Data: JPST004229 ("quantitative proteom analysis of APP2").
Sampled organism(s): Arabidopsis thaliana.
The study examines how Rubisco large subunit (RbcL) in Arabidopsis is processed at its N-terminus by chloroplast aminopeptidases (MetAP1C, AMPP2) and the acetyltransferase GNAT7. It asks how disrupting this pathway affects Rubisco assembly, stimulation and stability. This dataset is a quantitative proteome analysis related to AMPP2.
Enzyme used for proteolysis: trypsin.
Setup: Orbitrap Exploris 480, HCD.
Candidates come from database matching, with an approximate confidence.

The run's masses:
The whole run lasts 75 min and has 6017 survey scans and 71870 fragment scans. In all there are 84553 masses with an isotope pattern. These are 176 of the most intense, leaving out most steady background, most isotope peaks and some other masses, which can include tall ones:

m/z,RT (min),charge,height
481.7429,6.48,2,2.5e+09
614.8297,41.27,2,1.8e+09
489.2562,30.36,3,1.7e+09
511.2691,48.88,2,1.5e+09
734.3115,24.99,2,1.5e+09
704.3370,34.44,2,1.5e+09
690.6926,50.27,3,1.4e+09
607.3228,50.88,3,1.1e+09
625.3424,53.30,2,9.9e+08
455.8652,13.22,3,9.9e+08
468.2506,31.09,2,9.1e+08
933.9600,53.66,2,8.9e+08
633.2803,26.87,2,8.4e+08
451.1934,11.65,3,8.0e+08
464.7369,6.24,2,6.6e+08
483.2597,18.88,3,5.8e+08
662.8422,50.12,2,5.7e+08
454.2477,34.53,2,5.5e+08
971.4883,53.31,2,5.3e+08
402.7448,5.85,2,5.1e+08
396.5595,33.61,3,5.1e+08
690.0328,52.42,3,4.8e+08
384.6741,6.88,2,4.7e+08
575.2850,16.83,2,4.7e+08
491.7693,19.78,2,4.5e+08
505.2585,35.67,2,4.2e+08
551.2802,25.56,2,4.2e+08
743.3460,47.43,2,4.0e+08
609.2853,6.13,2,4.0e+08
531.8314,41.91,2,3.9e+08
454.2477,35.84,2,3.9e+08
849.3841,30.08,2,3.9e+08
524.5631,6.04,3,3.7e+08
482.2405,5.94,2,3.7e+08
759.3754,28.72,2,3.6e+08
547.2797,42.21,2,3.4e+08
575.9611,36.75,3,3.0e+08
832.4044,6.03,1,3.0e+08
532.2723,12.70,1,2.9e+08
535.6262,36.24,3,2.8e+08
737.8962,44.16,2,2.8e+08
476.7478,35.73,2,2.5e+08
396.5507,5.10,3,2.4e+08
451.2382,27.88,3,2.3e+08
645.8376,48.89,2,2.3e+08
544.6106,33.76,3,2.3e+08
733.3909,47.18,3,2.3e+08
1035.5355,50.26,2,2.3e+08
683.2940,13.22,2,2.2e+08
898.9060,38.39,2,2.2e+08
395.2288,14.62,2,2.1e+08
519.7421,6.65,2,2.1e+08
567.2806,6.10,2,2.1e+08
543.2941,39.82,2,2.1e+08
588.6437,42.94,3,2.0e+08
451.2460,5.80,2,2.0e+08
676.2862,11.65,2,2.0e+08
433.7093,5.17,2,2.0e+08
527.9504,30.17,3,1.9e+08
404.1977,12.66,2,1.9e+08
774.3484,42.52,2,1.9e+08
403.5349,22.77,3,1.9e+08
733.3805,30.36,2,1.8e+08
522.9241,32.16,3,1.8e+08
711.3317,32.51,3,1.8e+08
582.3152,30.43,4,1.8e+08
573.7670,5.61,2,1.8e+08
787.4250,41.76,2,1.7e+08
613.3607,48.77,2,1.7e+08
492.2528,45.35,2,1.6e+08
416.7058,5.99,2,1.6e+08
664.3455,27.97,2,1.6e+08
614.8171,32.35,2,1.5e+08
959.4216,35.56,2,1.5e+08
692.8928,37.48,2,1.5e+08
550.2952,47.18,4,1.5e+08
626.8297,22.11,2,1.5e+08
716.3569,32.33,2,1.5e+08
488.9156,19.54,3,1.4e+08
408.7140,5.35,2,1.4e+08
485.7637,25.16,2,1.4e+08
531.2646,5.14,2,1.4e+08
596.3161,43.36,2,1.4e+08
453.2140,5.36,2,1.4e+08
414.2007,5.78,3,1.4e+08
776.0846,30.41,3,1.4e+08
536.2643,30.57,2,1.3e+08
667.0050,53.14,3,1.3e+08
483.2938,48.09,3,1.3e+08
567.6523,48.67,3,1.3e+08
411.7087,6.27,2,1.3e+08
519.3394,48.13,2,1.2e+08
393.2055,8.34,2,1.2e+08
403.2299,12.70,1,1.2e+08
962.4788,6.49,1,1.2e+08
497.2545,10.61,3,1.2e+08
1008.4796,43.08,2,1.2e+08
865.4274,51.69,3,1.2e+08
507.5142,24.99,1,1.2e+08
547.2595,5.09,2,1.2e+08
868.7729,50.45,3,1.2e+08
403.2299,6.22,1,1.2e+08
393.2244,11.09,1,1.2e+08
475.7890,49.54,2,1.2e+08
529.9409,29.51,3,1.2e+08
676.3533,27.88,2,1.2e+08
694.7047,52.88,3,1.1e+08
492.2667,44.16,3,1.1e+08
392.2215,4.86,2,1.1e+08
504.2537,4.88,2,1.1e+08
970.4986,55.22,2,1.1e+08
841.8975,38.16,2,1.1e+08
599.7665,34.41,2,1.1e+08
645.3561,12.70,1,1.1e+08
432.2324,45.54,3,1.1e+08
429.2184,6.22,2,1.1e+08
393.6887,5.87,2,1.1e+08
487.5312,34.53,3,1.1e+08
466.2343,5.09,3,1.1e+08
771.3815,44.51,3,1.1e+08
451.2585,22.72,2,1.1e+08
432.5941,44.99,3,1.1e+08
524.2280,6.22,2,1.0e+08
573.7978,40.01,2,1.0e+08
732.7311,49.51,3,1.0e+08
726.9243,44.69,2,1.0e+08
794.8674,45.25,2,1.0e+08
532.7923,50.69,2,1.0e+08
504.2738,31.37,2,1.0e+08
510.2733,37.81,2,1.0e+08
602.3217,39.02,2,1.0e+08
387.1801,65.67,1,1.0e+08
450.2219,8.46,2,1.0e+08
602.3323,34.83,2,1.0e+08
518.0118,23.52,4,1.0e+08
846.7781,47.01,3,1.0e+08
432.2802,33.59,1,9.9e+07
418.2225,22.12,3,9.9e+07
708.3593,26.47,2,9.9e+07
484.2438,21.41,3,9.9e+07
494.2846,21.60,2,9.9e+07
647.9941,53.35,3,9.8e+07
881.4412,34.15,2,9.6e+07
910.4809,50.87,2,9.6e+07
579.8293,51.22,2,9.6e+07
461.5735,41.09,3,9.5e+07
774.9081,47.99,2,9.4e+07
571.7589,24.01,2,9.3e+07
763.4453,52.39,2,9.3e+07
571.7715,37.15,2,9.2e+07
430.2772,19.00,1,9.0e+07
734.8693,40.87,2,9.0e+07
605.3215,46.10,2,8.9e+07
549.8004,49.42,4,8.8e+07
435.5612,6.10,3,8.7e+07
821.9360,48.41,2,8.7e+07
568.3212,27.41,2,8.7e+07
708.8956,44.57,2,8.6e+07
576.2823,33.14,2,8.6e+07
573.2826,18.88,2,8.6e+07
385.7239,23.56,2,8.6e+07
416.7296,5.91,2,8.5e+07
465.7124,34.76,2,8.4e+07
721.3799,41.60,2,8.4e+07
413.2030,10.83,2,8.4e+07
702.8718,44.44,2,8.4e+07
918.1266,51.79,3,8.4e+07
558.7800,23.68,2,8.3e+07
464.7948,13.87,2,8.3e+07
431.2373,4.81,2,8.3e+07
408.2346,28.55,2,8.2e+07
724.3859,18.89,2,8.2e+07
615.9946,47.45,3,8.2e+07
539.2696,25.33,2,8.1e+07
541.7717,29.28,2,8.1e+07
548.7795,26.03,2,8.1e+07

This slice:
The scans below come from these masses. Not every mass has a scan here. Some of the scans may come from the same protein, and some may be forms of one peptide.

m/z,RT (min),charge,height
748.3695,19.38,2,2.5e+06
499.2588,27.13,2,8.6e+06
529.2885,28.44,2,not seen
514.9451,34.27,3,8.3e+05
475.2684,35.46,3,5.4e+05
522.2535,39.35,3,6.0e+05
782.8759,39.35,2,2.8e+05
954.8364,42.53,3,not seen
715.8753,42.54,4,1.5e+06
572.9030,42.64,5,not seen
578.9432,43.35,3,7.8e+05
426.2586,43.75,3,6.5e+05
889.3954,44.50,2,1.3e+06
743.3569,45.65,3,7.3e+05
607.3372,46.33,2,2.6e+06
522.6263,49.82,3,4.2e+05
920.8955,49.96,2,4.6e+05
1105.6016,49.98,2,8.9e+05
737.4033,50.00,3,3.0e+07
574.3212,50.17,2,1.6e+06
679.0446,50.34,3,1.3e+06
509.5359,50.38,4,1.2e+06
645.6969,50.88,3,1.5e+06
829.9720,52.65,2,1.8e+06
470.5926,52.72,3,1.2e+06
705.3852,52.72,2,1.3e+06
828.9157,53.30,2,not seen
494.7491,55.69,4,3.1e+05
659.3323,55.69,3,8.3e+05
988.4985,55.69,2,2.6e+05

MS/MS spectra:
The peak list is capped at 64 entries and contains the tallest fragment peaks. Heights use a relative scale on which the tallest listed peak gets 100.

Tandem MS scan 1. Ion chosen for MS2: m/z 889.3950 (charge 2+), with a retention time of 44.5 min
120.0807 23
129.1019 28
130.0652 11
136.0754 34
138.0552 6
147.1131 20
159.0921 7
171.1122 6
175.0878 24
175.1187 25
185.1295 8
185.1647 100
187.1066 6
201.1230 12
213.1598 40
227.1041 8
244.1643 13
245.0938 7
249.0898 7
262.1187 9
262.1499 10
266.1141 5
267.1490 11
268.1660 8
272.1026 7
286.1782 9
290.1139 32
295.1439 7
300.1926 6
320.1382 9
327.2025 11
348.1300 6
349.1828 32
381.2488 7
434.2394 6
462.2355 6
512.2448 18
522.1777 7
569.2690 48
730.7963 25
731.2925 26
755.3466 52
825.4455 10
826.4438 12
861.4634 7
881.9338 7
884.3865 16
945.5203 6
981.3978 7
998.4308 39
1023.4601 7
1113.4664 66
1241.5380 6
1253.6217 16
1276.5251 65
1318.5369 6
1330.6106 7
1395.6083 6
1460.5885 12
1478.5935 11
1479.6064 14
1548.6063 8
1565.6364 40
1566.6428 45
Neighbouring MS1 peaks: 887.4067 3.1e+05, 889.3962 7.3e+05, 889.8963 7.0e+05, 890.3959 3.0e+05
Peptide matches:
- LVSW(ox)YDNEWGYSSR (confidence 90%)
Peak annotations: 175.1187 y1 +R | 262.1499 y2 +S | 349.1828 y3 +S | 512.2448 y4 +Y | 569.2690 y5 +G | 755.3466 y6 +W | 884.3865 y7 +E | 998.4308 y8 +N | 1113.4664 y9 +D | 1276.5251 y10 +Y | 1478.5935 y11 +W(ox) | 1565.6364 y12 +S | 213.1598 b2 +LV | 300.1926 b3 +S | 981.3978 y8-NH3 | 1460.5885 y11-H2O | 730.7963 y11-H2O^2 | 731.2925 y11-NH3^2 | 1548.6063 y12-NH3 | 185.1647 a2 | 187.1066 internal VS | 262.1187 internal SW(ox)-CO | 272.1026 internal SW(ox)-H2O | 290.1139 internal SW(ox) | 136.0754 Imm-Y | 159.0921 Imm-W | 1479.6064 y11 isotope | 1566.6428 y12 isotope

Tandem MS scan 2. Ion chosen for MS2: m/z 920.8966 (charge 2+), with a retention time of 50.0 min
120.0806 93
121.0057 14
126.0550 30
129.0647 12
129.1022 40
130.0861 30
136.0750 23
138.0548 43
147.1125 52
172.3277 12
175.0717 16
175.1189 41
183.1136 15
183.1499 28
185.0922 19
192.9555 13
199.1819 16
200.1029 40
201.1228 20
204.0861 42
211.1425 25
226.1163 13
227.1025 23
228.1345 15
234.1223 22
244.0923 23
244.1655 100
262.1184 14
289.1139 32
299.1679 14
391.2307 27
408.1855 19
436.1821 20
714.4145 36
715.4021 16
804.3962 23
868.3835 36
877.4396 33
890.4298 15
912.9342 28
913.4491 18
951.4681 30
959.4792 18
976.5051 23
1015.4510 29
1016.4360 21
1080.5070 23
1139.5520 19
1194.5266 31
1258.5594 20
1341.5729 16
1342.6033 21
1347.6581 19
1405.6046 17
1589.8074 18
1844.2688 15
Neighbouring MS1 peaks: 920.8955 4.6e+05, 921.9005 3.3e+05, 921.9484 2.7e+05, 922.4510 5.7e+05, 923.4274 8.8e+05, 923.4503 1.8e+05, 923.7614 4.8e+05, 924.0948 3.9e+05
Peptide matches:
- SSNFFNEFGM(ox)DSAFPK (confidence 99%)
Peak annotations: 147.1125 y1 +K | 244.1655 y2 +P | 391.2307 y3 +F | 868.3835 y8 | 1015.4510 y9 +F | 1405.6046 y12 +FNE | 175.0717 b2 +SS | 289.1139 b3 +N | 436.1821 b4 +F | 129.1022 y1-H2O | 130.0861 y1-NH3 | 408.1855 a4 | 120.0806 Imm-F

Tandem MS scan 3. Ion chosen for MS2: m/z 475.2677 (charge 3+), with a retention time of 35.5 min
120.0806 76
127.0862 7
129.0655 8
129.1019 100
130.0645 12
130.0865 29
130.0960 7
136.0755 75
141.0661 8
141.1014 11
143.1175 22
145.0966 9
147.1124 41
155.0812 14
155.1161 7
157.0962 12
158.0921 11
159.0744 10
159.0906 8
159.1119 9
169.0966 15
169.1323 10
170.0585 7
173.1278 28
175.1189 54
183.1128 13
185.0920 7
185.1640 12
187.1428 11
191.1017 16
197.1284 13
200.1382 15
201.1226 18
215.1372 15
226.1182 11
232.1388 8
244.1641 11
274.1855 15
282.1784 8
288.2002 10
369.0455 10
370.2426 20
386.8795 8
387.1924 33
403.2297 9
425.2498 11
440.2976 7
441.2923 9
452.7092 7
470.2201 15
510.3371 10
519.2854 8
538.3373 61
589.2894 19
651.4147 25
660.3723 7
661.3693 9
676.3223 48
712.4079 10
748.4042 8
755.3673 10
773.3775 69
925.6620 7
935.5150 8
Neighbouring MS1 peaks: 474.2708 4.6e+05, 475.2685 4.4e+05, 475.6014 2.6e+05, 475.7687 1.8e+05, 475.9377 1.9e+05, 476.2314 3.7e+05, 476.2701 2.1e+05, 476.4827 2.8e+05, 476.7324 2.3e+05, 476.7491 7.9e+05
Peptide matches:
- KGAIPALPSDAEVR (confidence 99%)
Peak annotations: 175.1189 y1 +R | 274.1855 y2 +V | 403.2297 y3 +E | 589.2894 y5 +DA | 676.3223 y6 +S | 773.3775 y7 +P | 387.1924 y7^2 | 370.2426 b4 | 538.3373 b6 +PA | 651.4147 b7 +L | 158.0921 y1-NH3 | 755.3673 y7-H2O | 169.0966 b2-NH3 | 120.0806 b3-H2O^2 | 510.3371 a6 | 282.1784 internal AIP

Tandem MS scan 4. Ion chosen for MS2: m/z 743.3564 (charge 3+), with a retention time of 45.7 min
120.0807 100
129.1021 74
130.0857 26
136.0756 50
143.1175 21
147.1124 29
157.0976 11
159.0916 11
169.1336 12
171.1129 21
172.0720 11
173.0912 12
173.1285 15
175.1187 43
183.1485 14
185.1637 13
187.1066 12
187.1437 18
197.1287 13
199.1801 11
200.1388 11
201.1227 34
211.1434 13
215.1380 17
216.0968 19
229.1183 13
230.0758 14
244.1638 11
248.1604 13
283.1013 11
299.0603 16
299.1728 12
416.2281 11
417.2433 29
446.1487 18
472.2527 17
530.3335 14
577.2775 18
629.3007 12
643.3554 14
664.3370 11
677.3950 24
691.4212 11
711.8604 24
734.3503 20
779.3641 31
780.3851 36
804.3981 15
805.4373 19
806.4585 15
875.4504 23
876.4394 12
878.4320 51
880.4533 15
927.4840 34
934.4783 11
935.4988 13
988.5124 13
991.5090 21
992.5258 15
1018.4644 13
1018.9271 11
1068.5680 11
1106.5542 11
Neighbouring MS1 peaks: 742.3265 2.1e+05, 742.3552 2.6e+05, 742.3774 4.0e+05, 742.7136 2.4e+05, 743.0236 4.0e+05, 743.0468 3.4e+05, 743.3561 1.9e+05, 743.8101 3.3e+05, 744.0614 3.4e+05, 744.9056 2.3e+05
Peptide matches:
- ISFQAQQDM(ox)SSIANLAEETK with an M+1 precursor (confidence 80%)
Peak annotations: 147.1124 y1 +K | 248.1604 y2 +T | 577.2775 y5 +AEE | 804.3981 y7 +NL | 875.4504 y8 +A | 988.5124 y9 +I | 201.1227 b2 +IS | 129.1021 y1-H2O | 130.0857 y1-NH3 | 173.1285 a2 | 299.1728 internal IAN | 120.0807 Imm-F

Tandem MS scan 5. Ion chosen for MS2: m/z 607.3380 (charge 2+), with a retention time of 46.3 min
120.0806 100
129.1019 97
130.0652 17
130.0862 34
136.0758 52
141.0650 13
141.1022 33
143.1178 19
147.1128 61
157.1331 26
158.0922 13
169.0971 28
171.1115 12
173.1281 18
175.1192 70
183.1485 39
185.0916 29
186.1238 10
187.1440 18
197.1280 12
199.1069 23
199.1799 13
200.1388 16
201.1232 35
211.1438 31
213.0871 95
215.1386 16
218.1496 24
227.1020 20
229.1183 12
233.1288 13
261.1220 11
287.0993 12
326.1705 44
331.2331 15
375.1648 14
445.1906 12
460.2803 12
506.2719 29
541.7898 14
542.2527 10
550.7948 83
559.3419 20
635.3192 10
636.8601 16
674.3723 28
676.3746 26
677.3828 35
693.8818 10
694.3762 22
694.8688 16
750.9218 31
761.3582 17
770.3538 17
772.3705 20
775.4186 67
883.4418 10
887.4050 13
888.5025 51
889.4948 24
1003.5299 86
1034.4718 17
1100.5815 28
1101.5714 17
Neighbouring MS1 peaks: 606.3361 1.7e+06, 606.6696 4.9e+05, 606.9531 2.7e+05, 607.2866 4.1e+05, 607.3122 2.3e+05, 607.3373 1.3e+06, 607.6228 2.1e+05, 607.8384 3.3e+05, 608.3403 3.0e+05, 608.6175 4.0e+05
Peptide matches:
- LPDLTDVELAK (confidence 99%)
Peak annotations: 147.1128 y1 +K | 218.1496 y2 +A | 331.2331 y3 +L | 460.2803 y4 +E | 559.3419 y5 +V | 674.3723 y6 +D | 775.4186 y7 +T | 888.5025 y8 +L | 1003.5299 y9 +D | 1100.5815 y10 +P | 550.7948 y10^2 | 211.1438 b2 +LP | 326.1705 b3 +D | 883.4418 b8 | 129.1019 y1-H2O | 130.0862 y1-NH3 | 200.1388 y2-H2O | 201.1232 y2-NH3 | 541.7898 y10-H2O^2 | 183.1485 a2 | 445.1906 internal DLTD

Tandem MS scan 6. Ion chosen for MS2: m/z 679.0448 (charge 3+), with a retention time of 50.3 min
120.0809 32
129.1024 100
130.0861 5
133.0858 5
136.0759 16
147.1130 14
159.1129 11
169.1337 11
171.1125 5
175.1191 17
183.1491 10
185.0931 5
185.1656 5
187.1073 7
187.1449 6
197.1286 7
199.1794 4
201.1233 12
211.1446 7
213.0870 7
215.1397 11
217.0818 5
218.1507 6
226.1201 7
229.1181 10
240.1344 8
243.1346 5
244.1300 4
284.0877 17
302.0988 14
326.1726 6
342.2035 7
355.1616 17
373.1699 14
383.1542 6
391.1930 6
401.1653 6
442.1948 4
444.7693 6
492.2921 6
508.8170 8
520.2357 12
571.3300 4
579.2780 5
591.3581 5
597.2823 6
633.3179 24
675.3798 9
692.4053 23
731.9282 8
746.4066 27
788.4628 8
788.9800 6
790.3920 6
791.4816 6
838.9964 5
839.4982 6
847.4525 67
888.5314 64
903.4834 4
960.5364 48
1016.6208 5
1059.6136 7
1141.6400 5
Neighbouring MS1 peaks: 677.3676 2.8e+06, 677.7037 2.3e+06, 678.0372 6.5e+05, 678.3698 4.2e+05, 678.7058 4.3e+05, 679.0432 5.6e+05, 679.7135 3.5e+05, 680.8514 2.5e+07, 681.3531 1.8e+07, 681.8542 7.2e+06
Peptide matches:
- DDKTLLFGEKPVTVFGIR (confidence 99%)
Peak annotations: 175.1191 y1 +R | 492.2921 y4 +FGI | 591.3581 y5 +V | 692.4053 y6 +T | 791.4816 y7 +V | 888.5314 y8 +P | 444.7693 y8^2 | 1016.6208 y9 +K | 508.8170 y9^2 | 675.3798 y12^2 +FGE | 731.9282 y13^2 +L | 788.4628 y14^2 +L | 838.9964 y15^2 +T | 960.5364 y17^2 +DK | 442.1948 b4-H2O | 120.0809 Imm-F | 839.4982 y15^2 isotope

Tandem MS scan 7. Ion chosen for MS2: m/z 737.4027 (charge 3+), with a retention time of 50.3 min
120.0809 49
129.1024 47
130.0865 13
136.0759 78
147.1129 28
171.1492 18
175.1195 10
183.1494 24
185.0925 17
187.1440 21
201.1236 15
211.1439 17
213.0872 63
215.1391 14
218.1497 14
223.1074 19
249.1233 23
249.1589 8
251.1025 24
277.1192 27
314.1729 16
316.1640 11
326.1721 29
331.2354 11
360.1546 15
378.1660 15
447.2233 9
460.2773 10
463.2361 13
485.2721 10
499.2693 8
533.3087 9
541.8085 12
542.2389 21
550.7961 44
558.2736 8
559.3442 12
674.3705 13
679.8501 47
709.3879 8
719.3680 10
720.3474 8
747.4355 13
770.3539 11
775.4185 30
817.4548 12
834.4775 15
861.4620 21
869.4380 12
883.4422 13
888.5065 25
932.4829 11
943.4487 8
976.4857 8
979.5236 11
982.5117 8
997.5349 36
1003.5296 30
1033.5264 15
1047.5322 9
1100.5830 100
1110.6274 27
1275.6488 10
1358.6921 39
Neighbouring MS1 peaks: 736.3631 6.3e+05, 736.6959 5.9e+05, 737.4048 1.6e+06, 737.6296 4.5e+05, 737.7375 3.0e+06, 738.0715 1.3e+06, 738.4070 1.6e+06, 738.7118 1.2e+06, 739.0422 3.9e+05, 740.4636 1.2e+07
Relative to scan 5, the neutral mass is about 996.52 Da heavier. Recurring here: scan 5's y4, y5, y6, y7, y8, y9, y10 and y10^2.
Peptide matches:
- KKFETLSYLPDLTDVELAK (confidence 99%)
Peak annotations: 147.1129 y1 +K | 218.1497 y2 +A | 331.2354 y3 +L | 460.2773 y4 +E | 559.3442 y5 +V | 674.3705 y6 +D | 775.4185 y7 +T | 888.5065 y8 +L | 1003.5296 y9 +D | 1100.5830 y10 +P | 550.7961 y10^2 | 129.1024 b2^2 +KK | 533.3087 b4 +FE | 747.4355 b6 +TL | 834.4775 b7 +S | 997.5349 b8 +Y | 499.2693 b8^2 | 1110.6274 b9 +L | 130.0865 y1-NH3 | 201.1236 y2-NH3 | 979.5236 b8-H2O | 709.3879 b12-H2O^2 | 183.1494 internal LP-CO | 185.0925 internal PD-CO | 187.1440 internal TL-CO | 211.1439 internal LP | 213.0872 internal PD | 215.1391 internal TL | 223.1074 internal SY-CO | 249.1233 internal FE-CO | 251.1025 internal SY | 277.1192 internal FE | 314.1729 internal ELA | 326.1721 internal LPD | 360.1546 internal FET-H2O | 378.1660 internal FET | 120.0809 Imm-F | 136.0759 Imm-Y

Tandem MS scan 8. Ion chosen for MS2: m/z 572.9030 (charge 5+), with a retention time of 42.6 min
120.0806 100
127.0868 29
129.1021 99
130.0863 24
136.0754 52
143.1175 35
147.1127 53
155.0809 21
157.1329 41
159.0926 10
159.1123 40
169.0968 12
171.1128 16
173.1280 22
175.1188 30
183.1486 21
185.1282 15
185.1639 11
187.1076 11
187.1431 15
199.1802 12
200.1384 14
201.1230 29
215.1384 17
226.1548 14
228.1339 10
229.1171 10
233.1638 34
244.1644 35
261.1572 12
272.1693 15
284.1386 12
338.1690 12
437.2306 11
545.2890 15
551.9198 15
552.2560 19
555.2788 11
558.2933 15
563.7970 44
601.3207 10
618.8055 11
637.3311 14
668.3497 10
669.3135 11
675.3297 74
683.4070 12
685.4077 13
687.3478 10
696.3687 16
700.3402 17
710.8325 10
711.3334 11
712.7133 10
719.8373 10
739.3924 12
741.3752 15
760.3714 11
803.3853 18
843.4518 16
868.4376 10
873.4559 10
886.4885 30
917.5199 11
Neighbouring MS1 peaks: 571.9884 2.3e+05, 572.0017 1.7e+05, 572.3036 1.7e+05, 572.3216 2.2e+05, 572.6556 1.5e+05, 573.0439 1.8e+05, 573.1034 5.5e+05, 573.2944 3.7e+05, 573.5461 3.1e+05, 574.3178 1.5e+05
Peptide matches:
- ALSDHHVLLEGTLLKPNM(ox)VTPGSESAK (confidence 90%)
Peak annotations: 147.1127 y1 +K | 675.3297 y7 | 338.1690 y7^2 | 185.1282 b2 +AL | 760.3714 b7 | 873.4559 b8 +L | 437.2306 b8^2 | 558.2933 b10^2 +LE | 637.3311 b12^2 +GT | 129.1021 y1-H2O | 130.0863 y1-NH3 | 200.1384 y2-H2O | 201.1230 y2-NH3 | 157.1329 a2 | 244.1644 a3

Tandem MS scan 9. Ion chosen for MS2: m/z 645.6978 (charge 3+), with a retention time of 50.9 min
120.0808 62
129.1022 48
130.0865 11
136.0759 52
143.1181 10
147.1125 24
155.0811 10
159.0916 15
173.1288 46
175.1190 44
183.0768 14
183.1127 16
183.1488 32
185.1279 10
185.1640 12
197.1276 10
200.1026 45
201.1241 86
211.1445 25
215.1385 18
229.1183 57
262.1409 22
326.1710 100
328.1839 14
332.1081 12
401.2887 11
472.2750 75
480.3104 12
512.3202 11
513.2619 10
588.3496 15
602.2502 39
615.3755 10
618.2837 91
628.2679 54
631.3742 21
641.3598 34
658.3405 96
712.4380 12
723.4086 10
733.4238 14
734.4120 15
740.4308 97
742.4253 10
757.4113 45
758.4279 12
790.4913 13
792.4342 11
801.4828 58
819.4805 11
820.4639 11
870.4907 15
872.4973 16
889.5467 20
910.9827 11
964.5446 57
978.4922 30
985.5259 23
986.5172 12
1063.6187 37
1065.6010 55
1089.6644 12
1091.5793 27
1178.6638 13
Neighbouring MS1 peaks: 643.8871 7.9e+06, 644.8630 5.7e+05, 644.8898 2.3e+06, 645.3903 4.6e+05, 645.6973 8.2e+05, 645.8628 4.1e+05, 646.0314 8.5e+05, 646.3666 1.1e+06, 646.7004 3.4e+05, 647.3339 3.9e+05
Peptide matches:
- KVNGIEVPLDLVGEPLDK (confidence 99%)
Peak annotations: 147.1125 y1 +K | 262.1409 y2 +D | 472.2750 y4 +PL | 658.3405 y6 +GE | 757.4113 y7 +V | 870.4907 y8 +L | 985.5259 y9 +D | 512.3202 b5 | 641.3598 b6 +E | 740.4308 b7 +V | 1065.6010 b10 +PLD | 1178.6638 b11 +L | 129.1022 y1-H2O | 130.0865 y1-NH3 | 211.1445 b2-NH3 | 723.4086 b7-NH3 | 819.4805 b8-H2O | 820.4639 b8-NH3 | 712.4380 a7 | 326.1710 internal EVP | 328.1839 internal DLV

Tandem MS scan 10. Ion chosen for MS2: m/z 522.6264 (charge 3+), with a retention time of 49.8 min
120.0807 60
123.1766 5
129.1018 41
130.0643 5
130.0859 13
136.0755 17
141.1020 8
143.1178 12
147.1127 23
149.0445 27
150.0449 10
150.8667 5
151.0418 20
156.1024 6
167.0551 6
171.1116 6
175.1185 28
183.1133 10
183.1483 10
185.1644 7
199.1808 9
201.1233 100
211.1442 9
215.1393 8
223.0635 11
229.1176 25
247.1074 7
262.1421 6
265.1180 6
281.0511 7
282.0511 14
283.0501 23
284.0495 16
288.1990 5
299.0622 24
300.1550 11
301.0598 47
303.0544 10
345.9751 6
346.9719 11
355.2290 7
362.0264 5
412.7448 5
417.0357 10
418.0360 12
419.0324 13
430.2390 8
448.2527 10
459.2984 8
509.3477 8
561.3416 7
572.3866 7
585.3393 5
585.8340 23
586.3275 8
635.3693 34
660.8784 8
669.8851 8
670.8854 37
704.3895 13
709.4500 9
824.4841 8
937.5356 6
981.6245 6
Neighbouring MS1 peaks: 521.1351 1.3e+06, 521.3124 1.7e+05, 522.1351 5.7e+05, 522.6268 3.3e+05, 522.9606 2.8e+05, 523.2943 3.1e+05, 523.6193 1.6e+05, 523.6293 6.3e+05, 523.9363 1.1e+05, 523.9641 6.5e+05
Peptide matches:
- DIESALLDHLGVKR (confidence 99%)
Peak annotations: 175.1185 y1 +R | 459.2984 y4 +GVK | 572.3866 y5 +L | 709.4500 y6 +H | 355.2290 y6^2 | 824.4841 y7 +D | 412.7448 y7^2 | 561.3416 y10^2 +ALL | 229.1176 b2 +DI | 660.8784 y12-NH3^2 | 201.1233 a2

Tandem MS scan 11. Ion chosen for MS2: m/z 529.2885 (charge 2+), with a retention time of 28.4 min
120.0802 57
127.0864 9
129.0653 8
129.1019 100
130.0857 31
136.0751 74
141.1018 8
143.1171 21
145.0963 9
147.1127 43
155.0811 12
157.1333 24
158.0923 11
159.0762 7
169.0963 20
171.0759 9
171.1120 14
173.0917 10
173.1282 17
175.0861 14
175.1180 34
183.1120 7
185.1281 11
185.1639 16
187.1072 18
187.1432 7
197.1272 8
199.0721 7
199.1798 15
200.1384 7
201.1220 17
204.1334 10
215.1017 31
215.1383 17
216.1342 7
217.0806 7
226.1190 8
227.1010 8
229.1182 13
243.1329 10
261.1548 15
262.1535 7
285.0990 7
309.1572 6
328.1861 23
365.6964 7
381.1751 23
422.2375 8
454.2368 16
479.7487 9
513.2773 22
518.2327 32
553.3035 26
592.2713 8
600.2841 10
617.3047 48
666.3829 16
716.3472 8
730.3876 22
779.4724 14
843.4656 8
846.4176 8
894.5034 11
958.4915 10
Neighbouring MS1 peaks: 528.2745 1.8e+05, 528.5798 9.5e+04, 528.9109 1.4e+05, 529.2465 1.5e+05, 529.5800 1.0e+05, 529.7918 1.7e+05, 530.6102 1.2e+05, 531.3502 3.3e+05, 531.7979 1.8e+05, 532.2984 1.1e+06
Peptide matches:
- VDLIVHM(ox)SK (confidence 98%)
Peak annotations: 147.1127 y1 +K | 381.1751 y3 +M(ox)S | 518.2327 y4 +H | 617.3047 y5 +V | 309.1572 y5^2 | 730.3876 y6 +I | 365.6964 y6^2 | 843.4656 y7 +L | 422.2375 y7^2 | 958.4915 y8 +D | 479.7487 y8^2 | 215.1017 b2 +VD | 328.1861 b3 +L | 129.1019 y1-H2O | 130.0857 y1-NH3 | 216.1342 y2-H2O | 454.2368 y4-CH4SO | 553.3035 y5-CH4SO | 600.2841 y5-NH3 | 666.3829 y6-CH4SO | 779.4724 y7-CH4SO | 187.1072 a2

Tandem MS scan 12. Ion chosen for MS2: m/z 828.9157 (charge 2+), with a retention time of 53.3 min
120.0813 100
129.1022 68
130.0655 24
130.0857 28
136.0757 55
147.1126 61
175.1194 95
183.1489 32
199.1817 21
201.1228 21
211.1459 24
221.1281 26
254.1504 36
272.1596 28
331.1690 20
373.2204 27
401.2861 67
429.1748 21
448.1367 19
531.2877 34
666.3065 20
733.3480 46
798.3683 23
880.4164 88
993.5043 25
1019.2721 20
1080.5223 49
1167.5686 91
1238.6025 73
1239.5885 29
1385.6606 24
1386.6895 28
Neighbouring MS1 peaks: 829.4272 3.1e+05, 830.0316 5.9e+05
Peptide matches:
- LGTFASSIFSDLQDR (confidence 99%)
Peak annotations: 175.1194 y1 +R | 531.2877 y4 +LQD | 733.3480 y6 +SD | 880.4164 y7 +F | 993.5043 y8 +I | 1080.5223 y9 +S | 1167.5686 y10 +S | 1238.6025 y11 +A | 1385.6606 y12 +F | 272.1596 b3 +LGT | 254.1504 b3-H2O | 201.1228 internal SI | 120.0813 Imm-F

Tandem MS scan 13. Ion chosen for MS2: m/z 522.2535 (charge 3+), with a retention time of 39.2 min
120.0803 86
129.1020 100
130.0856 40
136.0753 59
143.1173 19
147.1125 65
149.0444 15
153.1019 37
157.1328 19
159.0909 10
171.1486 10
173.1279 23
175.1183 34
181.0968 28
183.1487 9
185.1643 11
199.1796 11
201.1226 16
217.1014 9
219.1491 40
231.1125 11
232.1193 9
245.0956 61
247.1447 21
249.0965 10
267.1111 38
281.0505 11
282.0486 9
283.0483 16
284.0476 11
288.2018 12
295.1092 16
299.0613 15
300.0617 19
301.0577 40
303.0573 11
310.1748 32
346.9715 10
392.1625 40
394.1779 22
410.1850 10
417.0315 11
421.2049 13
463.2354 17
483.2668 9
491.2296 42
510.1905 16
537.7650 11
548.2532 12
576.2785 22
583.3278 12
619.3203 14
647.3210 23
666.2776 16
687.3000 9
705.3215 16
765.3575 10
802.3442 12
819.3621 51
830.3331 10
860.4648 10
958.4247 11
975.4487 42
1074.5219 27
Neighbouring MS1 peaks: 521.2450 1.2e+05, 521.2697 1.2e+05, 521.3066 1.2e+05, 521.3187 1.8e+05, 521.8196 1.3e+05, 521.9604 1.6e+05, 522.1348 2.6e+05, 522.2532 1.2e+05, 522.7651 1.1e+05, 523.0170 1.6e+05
Peptide matches:
- PM(ox)FVVGVNEHEYK (confidence 98%)
Peak annotations: 147.1125 y1 +K | 310.1748 y2 +Y | 576.2785 y4 +HE | 705.3215 y5 +E | 819.3621 y6 +N | 410.1850 y6^2 | 975.4487 y8 +GV | 1074.5219 y9 +V | 537.7650 y9^2 | 245.0956 b2 +PM(ox) | 392.1625 b3 +F | 491.2296 b4 +V | 647.3210 b6 +VG | 129.1020 y1-H2O | 130.0856 y1-NH3 | 421.2049 y3-H2O | 687.3000 y5-H2O | 802.3442 y6-NH3 | 958.4247 y8-NH3 | 181.0968 b2-CH4SO | 217.1014 a2 | 463.2354 a4 | 219.1491 internal FV-CO | 247.1447 internal FV | 295.1092 internal M(ox)F | 394.1779 internal M(ox)FV | 510.1905 internal NEHE | 120.0803 Imm-F | 136.0753 Imm-Y

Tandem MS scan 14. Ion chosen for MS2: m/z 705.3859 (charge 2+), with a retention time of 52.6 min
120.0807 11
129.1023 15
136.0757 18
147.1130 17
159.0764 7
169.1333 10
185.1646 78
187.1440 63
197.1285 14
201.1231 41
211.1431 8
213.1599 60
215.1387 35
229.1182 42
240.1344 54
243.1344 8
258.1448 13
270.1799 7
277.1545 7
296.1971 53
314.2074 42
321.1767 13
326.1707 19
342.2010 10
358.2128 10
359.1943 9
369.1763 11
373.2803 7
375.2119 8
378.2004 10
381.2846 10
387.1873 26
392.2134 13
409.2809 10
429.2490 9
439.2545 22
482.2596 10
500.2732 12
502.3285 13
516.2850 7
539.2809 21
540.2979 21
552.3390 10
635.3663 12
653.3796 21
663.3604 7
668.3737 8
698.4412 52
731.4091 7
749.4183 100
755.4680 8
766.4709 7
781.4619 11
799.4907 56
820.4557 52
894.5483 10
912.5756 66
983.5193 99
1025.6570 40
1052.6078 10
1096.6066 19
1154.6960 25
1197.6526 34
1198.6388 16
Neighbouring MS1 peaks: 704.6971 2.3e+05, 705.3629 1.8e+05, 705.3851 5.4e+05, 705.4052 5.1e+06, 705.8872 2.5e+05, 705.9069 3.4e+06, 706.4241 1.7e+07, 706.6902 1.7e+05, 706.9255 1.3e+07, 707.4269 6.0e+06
Peptide matches:
- DIESALLDHLGVK (confidence 90%)
Peak annotations: 147.1130 y1 +K | 668.3737 y6 | 781.4619 y7 +L | 894.5483 y8 +L | 1052.6078 y10 +SA | 229.1182 b2 +DI | 129.1023 y1-H2O | 326.1707 y6-NH3^2 | 439.2545 y8-NH3^2 | 201.1231 a2

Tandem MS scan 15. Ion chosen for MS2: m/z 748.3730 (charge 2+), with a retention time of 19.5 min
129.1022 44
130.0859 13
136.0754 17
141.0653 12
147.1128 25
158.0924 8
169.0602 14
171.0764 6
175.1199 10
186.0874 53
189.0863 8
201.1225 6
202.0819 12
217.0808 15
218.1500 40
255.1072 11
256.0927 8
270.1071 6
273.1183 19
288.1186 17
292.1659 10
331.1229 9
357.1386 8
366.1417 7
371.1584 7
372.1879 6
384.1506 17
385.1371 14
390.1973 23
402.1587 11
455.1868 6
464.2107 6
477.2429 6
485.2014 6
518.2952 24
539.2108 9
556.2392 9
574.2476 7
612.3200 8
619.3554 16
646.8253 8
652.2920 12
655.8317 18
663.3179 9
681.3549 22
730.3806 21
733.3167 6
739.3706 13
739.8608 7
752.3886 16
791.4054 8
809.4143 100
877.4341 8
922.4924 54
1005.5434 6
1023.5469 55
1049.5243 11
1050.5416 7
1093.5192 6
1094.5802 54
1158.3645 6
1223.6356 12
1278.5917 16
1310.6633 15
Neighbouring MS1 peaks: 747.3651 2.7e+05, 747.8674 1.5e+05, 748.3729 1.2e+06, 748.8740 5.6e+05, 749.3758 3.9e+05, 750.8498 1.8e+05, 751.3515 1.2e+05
Peptide matches:
- ANSEATLGAYKGDAK (confidence 99%)
Peak annotations: 147.1128 y1 +K | 218.1500 y2 +A | 390.1973 y4 +GD | 518.2952 y5 +K | 681.3549 y6 +Y | 752.3886 y7 +A | 809.4143 y8 +G | 922.4924 y9 +L | 1023.5469 y10 +T | 1094.5802 y11 +A | 1223.6356 y12 +E | 612.3200 y12^2 | 1310.6633 y13 +S | 655.8317 y13^2 | 186.0874 b2 +AN | 273.1183 b3 +S | 402.1587 b4 +E | 574.2476 b6 +AT | 1278.5917 b13 | 129.1022 y1-H2O | 130.0859 y1-NH3 | 201.1225 y2-NH3 | 372.1879 y4-H2O | 791.4054 y8-H2O | 1005.5434 y10-H2O | 646.8253 y13-H2O^2 | 169.0602 b2-NH3 | 255.1072 b3-H2O | 256.0927 b3-NH3 | 384.1506 b4-H2O | 385.1371 b4-NH3 | 455.1868 b5-H2O | 556.2392 b6-H2O | 158.0924 a2 | 739.3706 precursor-H2O^2 | 739.8608 precursor-NH3^2 | 189.0863 internal SE-CO | 202.0819 internal NS | 217.0808 internal SE | 270.1071 internal SEA-H2O | 288.1186 internal SEA | 292.1659 internal YK | 331.1229 internal NSE | 464.2107 internal YKGD | 136.0754 Imm-Y

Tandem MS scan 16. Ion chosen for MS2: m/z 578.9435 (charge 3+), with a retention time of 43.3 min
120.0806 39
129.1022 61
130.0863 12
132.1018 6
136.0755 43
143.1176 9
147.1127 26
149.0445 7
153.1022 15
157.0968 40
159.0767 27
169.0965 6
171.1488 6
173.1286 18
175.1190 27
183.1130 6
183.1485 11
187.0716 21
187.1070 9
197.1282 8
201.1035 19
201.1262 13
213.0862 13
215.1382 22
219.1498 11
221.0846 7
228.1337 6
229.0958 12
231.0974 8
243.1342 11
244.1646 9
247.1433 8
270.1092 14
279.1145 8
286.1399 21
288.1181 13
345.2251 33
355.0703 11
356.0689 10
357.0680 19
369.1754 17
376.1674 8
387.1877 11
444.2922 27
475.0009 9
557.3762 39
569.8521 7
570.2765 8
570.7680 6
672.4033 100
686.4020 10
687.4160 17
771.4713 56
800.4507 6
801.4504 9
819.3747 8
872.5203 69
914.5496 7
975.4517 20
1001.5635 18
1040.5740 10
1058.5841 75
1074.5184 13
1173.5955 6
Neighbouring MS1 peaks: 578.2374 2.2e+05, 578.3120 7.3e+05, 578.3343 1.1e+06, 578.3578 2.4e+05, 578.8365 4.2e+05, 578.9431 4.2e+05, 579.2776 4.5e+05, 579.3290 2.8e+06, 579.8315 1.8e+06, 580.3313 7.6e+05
Against scan 13, this peptide measures about 170.07 Da heavier. Recurring here: that scan's y1, y6, y8 and y9.
Peptide matches:
- DAPMFVVGVNEHEYK (confidence 90%)
Peak annotations: 147.1127 y1 +K | 819.3747 y6 | 975.4517 y8 +GV | 1074.5184 y9 +V | 1173.5955 y10 +V | 187.0716 b2 +DA | 129.1022 y1-H2O | 130.0863 y1-NH3 | 159.0767 a2 | 120.0806 Imm-F | 136.0755 Imm-Y
Likely interfering peptide: VGETVDLVGLR, charge 2, m/z 579.33; its peaks: 157.0968 b2 | 175.1190 y1 | 286.1399 b3 | 345.2251 y3 | 387.1877 b4 | 444.2922 y4 | 557.3762 y5 | 672.4033 y6 | 771.4713 y7 | 872.5203 y8 | 1001.5635 y9 | 1058.5841 y10

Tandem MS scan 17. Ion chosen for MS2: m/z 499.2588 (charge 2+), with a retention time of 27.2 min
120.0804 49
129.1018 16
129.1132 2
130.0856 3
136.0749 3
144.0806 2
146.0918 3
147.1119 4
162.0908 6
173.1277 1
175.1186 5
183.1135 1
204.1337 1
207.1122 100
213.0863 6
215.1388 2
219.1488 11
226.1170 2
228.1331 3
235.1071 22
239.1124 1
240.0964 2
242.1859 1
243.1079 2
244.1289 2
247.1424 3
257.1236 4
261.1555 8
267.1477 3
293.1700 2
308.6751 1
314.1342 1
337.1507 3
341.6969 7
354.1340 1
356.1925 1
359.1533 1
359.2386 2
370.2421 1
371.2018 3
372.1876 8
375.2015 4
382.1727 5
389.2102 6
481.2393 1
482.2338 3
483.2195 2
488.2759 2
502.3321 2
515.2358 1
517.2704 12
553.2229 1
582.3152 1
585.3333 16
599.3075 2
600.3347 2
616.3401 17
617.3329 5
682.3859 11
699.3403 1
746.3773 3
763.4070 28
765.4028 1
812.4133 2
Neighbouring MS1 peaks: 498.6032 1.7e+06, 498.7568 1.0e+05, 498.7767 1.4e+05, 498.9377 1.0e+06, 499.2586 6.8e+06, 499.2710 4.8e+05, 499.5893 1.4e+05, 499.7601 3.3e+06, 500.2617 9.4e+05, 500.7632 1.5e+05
Peptide matches:
- SFFVQQNK (confidence 99%)
Peak annotations: 147.1119 y1 +K | 261.1555 y2 +N | 389.2102 y3 +Q | 517.2704 y4 +Q | 616.3401 y5 +V | 308.6751 y5^2 | 763.4070 y6 +F | 235.1071 b2 +SF | 382.1727 b3 +F | 481.2393 b4 +V | 129.1018 y1-H2O | 130.0856 y1-NH3 | 244.1289 y2-NH3 | 371.2018 y3-H2O | 372.1876 y3-NH3 | 599.3075 y5-NH3 | 746.3773 y6-NH3 | 207.1122 a2 | 219.1488 internal FV-CO | 228.1331 internal VQ | 243.1079 internal QN | 247.1424 internal FV | 257.1236 internal QQ | 356.1925 internal VQQ | 375.2015 internal FVQ | 120.0804 Imm-F

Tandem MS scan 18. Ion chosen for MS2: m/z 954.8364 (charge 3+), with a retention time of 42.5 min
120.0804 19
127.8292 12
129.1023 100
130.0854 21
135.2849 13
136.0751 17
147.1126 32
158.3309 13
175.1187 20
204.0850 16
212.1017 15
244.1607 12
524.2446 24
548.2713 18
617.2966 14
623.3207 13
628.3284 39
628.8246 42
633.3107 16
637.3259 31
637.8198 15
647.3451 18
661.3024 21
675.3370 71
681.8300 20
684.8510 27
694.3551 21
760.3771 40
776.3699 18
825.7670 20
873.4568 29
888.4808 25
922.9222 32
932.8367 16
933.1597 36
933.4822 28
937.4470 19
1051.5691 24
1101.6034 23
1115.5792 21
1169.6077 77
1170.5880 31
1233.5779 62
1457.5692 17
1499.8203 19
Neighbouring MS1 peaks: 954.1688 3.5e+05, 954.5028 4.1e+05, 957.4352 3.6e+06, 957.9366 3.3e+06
Peptide matches:
- ALSDHHVLLEGTLLKPNM(ox)VTPGSESAK with an M+2 precursor (confidence 90%)
Peak annotations: 147.1126 y1 +K | 675.3370 y7 | 776.3699 y8 +T | 1233.5779 y12 | 617.2966 y12^2 | 524.2446 b5 | 661.3024 b6 +H | 760.3771 b7 +V | 873.4568 b8 +L | 1115.5792 b10 +LE | 637.3259 b12^2 +GT | 1499.8203 b14 +LL | 129.1023 y1-H2O | 130.0854 y1-NH3 | 628.3284 b12-H2O^2 | 244.1607 a3 | 633.3107 a6 | 932.8367 precursor-CH4SO^3 | 628.8246 b12-H2O^2 isotope

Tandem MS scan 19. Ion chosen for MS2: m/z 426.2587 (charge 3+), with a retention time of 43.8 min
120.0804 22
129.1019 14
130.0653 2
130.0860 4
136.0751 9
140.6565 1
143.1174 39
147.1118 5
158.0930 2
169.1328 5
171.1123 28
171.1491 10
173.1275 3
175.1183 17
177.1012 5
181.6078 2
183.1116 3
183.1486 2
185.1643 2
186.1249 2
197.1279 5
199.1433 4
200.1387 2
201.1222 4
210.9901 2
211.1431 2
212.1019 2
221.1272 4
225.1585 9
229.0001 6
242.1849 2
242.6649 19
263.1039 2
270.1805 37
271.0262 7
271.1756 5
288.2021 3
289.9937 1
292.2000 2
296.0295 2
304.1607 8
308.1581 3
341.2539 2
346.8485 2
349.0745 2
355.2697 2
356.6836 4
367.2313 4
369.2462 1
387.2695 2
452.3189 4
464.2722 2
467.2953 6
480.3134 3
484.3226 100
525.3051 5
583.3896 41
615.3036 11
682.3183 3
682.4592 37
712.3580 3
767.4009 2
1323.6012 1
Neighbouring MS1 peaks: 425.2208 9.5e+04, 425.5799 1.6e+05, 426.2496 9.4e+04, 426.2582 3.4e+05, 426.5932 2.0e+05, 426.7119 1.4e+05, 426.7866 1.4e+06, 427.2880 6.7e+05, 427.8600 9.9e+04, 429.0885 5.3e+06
Peptide matches:
- IKIPLPPVDER (confidence 90%)
Peak annotations: 175.1183 y1 +R | 304.1607 y2 +E | 615.3036 y5 +PVD | 308.1581 y5^2 | 712.3580 y6 +P | 356.6836 y6^2 | 242.1849 b2 +IK | 355.2697 b3 +I | 452.3189 b4 +P | 158.0930 y1-NH3 | 225.1585 b2-NH3 | 169.1328 b3-H2O^2
Likely interfering peptide: GLVVPVIR, charge 2, m/z 426.79; its peaks: 171.1123 b2 | 270.1805 b3 | 288.2021 y2 | 369.2462 b4 | 387.2695 y3 | 484.3226 y4 | 583.3896 y5 | 682.4592 y6

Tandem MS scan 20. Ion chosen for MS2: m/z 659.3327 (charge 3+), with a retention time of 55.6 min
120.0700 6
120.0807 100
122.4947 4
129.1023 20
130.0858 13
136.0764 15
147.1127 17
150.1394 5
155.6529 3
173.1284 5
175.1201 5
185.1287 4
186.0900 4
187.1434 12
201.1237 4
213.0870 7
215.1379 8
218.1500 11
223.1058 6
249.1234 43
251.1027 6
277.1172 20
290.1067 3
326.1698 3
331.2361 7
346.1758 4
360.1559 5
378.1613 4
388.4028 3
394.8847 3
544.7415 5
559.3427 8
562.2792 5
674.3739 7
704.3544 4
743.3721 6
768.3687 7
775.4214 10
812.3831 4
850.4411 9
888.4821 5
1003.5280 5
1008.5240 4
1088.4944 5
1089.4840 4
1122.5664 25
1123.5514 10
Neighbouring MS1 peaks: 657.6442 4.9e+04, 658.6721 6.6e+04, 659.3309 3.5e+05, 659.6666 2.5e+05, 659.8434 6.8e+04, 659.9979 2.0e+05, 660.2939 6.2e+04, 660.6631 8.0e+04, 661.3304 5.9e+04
Compared with scan 7, the neutral mass is about 234.21 Da lighter. Recurring here: that scan's y1, y2, y3, y5, y6 and y7.
Peptide matches:
- FETLSYLPDLTDVELAK plus a sodium ion in place of a proton (+21.982 Da), site not determined (confidence 90%)
Peak annotations: 147.1127 y1 +K | 218.1500 y2 +A | 331.2361 y3 +L | 559.3427 y5 +VE | 674.3739 y6 +D | 775.4214 y7 +T | 1122.5664 y10 +PD(na)L | 743.3721 y13^2 +SYL | 850.4411 y15^2 +TL | 277.1172 b2 +FE | 378.1613 b3 +T | 1088.4944 b9 | 129.1023 y1-H2O | 130.0858 y1-NH3 | 201.1237 y2-NH3 | 360.1559 b3-H2O | 249.1234 a2 | 185.1287 internal LA | 187.1434 internal TL-CO | 215.1379 internal TL | 223.1058 internal SY-CO | 251.1027 internal SY | 120.0807 Imm-F | 136.0764 Imm-Y

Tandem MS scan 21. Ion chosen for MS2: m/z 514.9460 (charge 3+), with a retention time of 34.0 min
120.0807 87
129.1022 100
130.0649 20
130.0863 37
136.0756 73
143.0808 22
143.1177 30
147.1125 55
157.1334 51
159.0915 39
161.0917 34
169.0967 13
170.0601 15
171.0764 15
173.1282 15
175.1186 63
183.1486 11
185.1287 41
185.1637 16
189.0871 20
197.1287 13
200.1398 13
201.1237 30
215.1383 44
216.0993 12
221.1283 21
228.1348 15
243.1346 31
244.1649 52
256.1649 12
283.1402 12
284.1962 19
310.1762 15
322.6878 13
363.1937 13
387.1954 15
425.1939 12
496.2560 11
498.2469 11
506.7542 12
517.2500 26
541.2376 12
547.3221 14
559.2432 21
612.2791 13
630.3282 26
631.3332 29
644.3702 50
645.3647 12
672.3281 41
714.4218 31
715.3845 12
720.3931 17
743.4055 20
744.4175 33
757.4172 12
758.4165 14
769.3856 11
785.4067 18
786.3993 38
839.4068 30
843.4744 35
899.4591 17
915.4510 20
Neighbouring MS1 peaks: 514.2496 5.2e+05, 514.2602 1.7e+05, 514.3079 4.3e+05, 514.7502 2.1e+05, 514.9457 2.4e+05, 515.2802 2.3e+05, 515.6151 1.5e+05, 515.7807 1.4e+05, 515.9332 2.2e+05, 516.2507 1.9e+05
Peptide matches:
- REDGTLLNPAITSR (confidence 99%)
Peak annotations: 175.1186 y1 +R | 363.1937 y3 +TS | 547.3221 y5 +AI | 644.3702 y6 +P | 322.6878 y6^2 | 758.4165 y7 +N | 559.2432 b5 | 672.3281 b6 +L | 785.4067 b7 +L | 899.4591 b8 +N | 541.2376 b5-H2O | 757.4172 a7

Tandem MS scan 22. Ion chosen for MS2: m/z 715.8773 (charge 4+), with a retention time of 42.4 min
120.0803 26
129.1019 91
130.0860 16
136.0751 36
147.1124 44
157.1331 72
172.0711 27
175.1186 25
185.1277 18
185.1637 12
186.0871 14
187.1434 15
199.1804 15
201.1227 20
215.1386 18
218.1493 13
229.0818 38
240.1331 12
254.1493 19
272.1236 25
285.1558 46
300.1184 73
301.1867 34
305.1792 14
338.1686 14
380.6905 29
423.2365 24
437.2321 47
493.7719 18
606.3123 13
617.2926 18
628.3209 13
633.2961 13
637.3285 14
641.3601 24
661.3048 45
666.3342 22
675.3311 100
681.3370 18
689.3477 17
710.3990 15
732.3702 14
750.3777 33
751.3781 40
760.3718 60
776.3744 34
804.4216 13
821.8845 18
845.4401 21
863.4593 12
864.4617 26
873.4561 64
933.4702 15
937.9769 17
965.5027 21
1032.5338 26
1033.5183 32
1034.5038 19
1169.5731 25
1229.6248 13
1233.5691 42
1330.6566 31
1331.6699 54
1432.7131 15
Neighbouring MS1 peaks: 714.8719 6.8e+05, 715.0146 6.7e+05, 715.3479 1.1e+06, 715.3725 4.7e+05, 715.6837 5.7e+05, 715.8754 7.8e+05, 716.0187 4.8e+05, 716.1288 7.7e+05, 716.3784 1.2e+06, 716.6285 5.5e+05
Same neutral mass as scan 8, at another charge and at about the same time. The peaks in common include that scan's b2, b7, b8, b8^2, b12^2, y1, y7 and y7^2.
Peptide matches:
- ALSDHHVLLEGTLLKPNM(ox)VTPGSESAK (confidence 99%)
Peak annotations: 147.1124 y1 +K | 218.1493 y2 +A | 305.1792 y3 +S | 675.3311 y7 | 338.1686 y7^2 | 776.3744 y8 +T | 1233.5691 y12 | 617.2926 y12^2 | 681.3370 y13^2 +K | 937.9769 y18^2 | 185.1277 b2 +AL | 661.3048 b6 | 760.3718 b7 +V | 380.6905 b7^2 | 873.4561 b8 +L | 437.2321 b8^2 | 493.7719 b9^2 +L | 637.3285 b12^2 +EGT | 129.1019 y1-H2O | 130.0860 y1-NH3 | 201.1227 y2-NH3 | 1169.5731 y12-CH4SO | 864.4617 y17-H2O^2 | 254.1493 b3-H2O | 628.3209 b12-H2O^2 | 157.1331 a2 | 187.1434 internal TL-CO | 215.1386 internal TL

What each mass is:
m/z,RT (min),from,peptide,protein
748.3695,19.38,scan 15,ANSEATLGAYKGDAK,FBA6
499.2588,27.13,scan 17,SFFVQQNK,rpl32
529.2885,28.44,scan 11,VDLIVHM(ox)SK,GAPC2 (or a close relative)
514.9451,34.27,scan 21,REDGTLLNPAITSR,SRP19
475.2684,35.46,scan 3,KGAIPALPSDAEVR,At2g31390
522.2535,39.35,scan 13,PM(ox)FVVGVNEHEYK,GAPC2 (or a close relative)
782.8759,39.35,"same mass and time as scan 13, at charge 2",PM(ox)FVVGVNEHEYK,GAPC2 (or a close relative)
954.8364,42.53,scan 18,ALSDHHVLLEGTLLKPNM(ox)VTPGSESAK with an M+2 precursor,FBA6
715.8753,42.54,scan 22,ALSDHHVLLEGTLLKPNM(ox)VTPGSESAK,FBA6
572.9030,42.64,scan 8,ALSDHHVLLEGTLLKPNM(ox)VTPGSESAK,FBA6
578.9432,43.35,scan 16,DAPMFVVGVNEHEYK,GAPC2 (or a close relative)
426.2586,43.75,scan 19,IKIPLPPVDER,Cullin-1 (A0A7G2EVP4)
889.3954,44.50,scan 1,LVSW(ox)YDNEWGYSSR,GAPC2 (or a close relative)
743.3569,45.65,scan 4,ISFQAQQDM(ox)SSIANLAEETK with an M+1 precursor (uncertain),"AGD9, if the peptide is right"
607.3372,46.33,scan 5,LPDLTDVELAK,RBCS-1B
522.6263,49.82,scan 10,DIESALLDHLGVKR,Cullin-1 (A0A7G2EVP4)
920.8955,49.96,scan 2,SSNFFNEFGM(ox)DSAFPK,AGD9
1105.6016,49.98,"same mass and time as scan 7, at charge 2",KKFETLSYLPDLTDVELAK,RBCS-1B
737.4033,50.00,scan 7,KKFETLSYLPDLTDVELAK,RBCS-1B
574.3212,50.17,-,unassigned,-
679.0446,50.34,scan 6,DDKTLLFGEKPVTVFGIR,GAPC2
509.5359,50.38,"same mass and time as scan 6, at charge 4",DDKTLLFGEKPVTVFGIR,GAPC2
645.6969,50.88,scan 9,KVNGIEVPLDLVGEPLDK,At1g32220
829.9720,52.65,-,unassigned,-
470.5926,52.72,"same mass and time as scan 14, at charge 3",DIESALLDHLGVK,Cullin-1 (A0A7G2EVP4)
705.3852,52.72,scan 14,DIESALLDHLGVK,Cullin-1 (A0A7G2EVP4)
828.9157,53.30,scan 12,LGTFASSIFSDLQDR,AGD9
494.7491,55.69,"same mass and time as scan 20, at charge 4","FETLSYLPDLTDVELAK plus a sodium ion in place of a proton (+21.982 Da), site not determined",RBCS-1B
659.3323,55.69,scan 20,"FETLSYLPDLTDVELAK plus a sodium ion in place of a proton (+21.982 Da), site not determined",RBCS-1B
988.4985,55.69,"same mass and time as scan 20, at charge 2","FETLSYLPDLTDVELAK, carrying a sodium ion in place of a proton (+21.982 Da) at an undetermined site",RBCS-1B

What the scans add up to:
- Scans 1, 6, 11, 13 and 16: 5 peptides of Glyceraldehyde-3-phosphate dehydrogenase GAPC2, cytosolic (GAPC2, Q9FX54). These scans cover residues 67-84, 131-145, 314-327 and 329-337 of its 338 residues. 4 of the peptides could also come from a close relative.
- Scans 2 and 12: 2 peptides of Probable ADP-ribosylation factor GTPase-activating protein AGD9 (AGD9, Q9FIQ0). These scans cover residues 266-281 and 386-400 of its 402 residues. Scan 4 may belong here too.
- Scans 5, 7 and 20: 3 peptides of Ribulose bisphosphate carboxylase small subunit 1B, chloroplastic (RBCS-1B, P10796). These scans cover residues 65-83 of its 181 residues.
- Scans 8, 15, 18 and 22: 2 peptides of Fructose-bisphosphate aldolase 6, cytosolic (FBA6, Q9SJQ9). These scans cover residues 211-237 and 328-342 of its 358 residues.
- Scans 10, 14 and 19: 3 peptides of Cullin-1 (AT9943_LOCUS14653, A0A7G2EVP4). These scans cover residues 648-658 and 894-907 of its 1007 residues.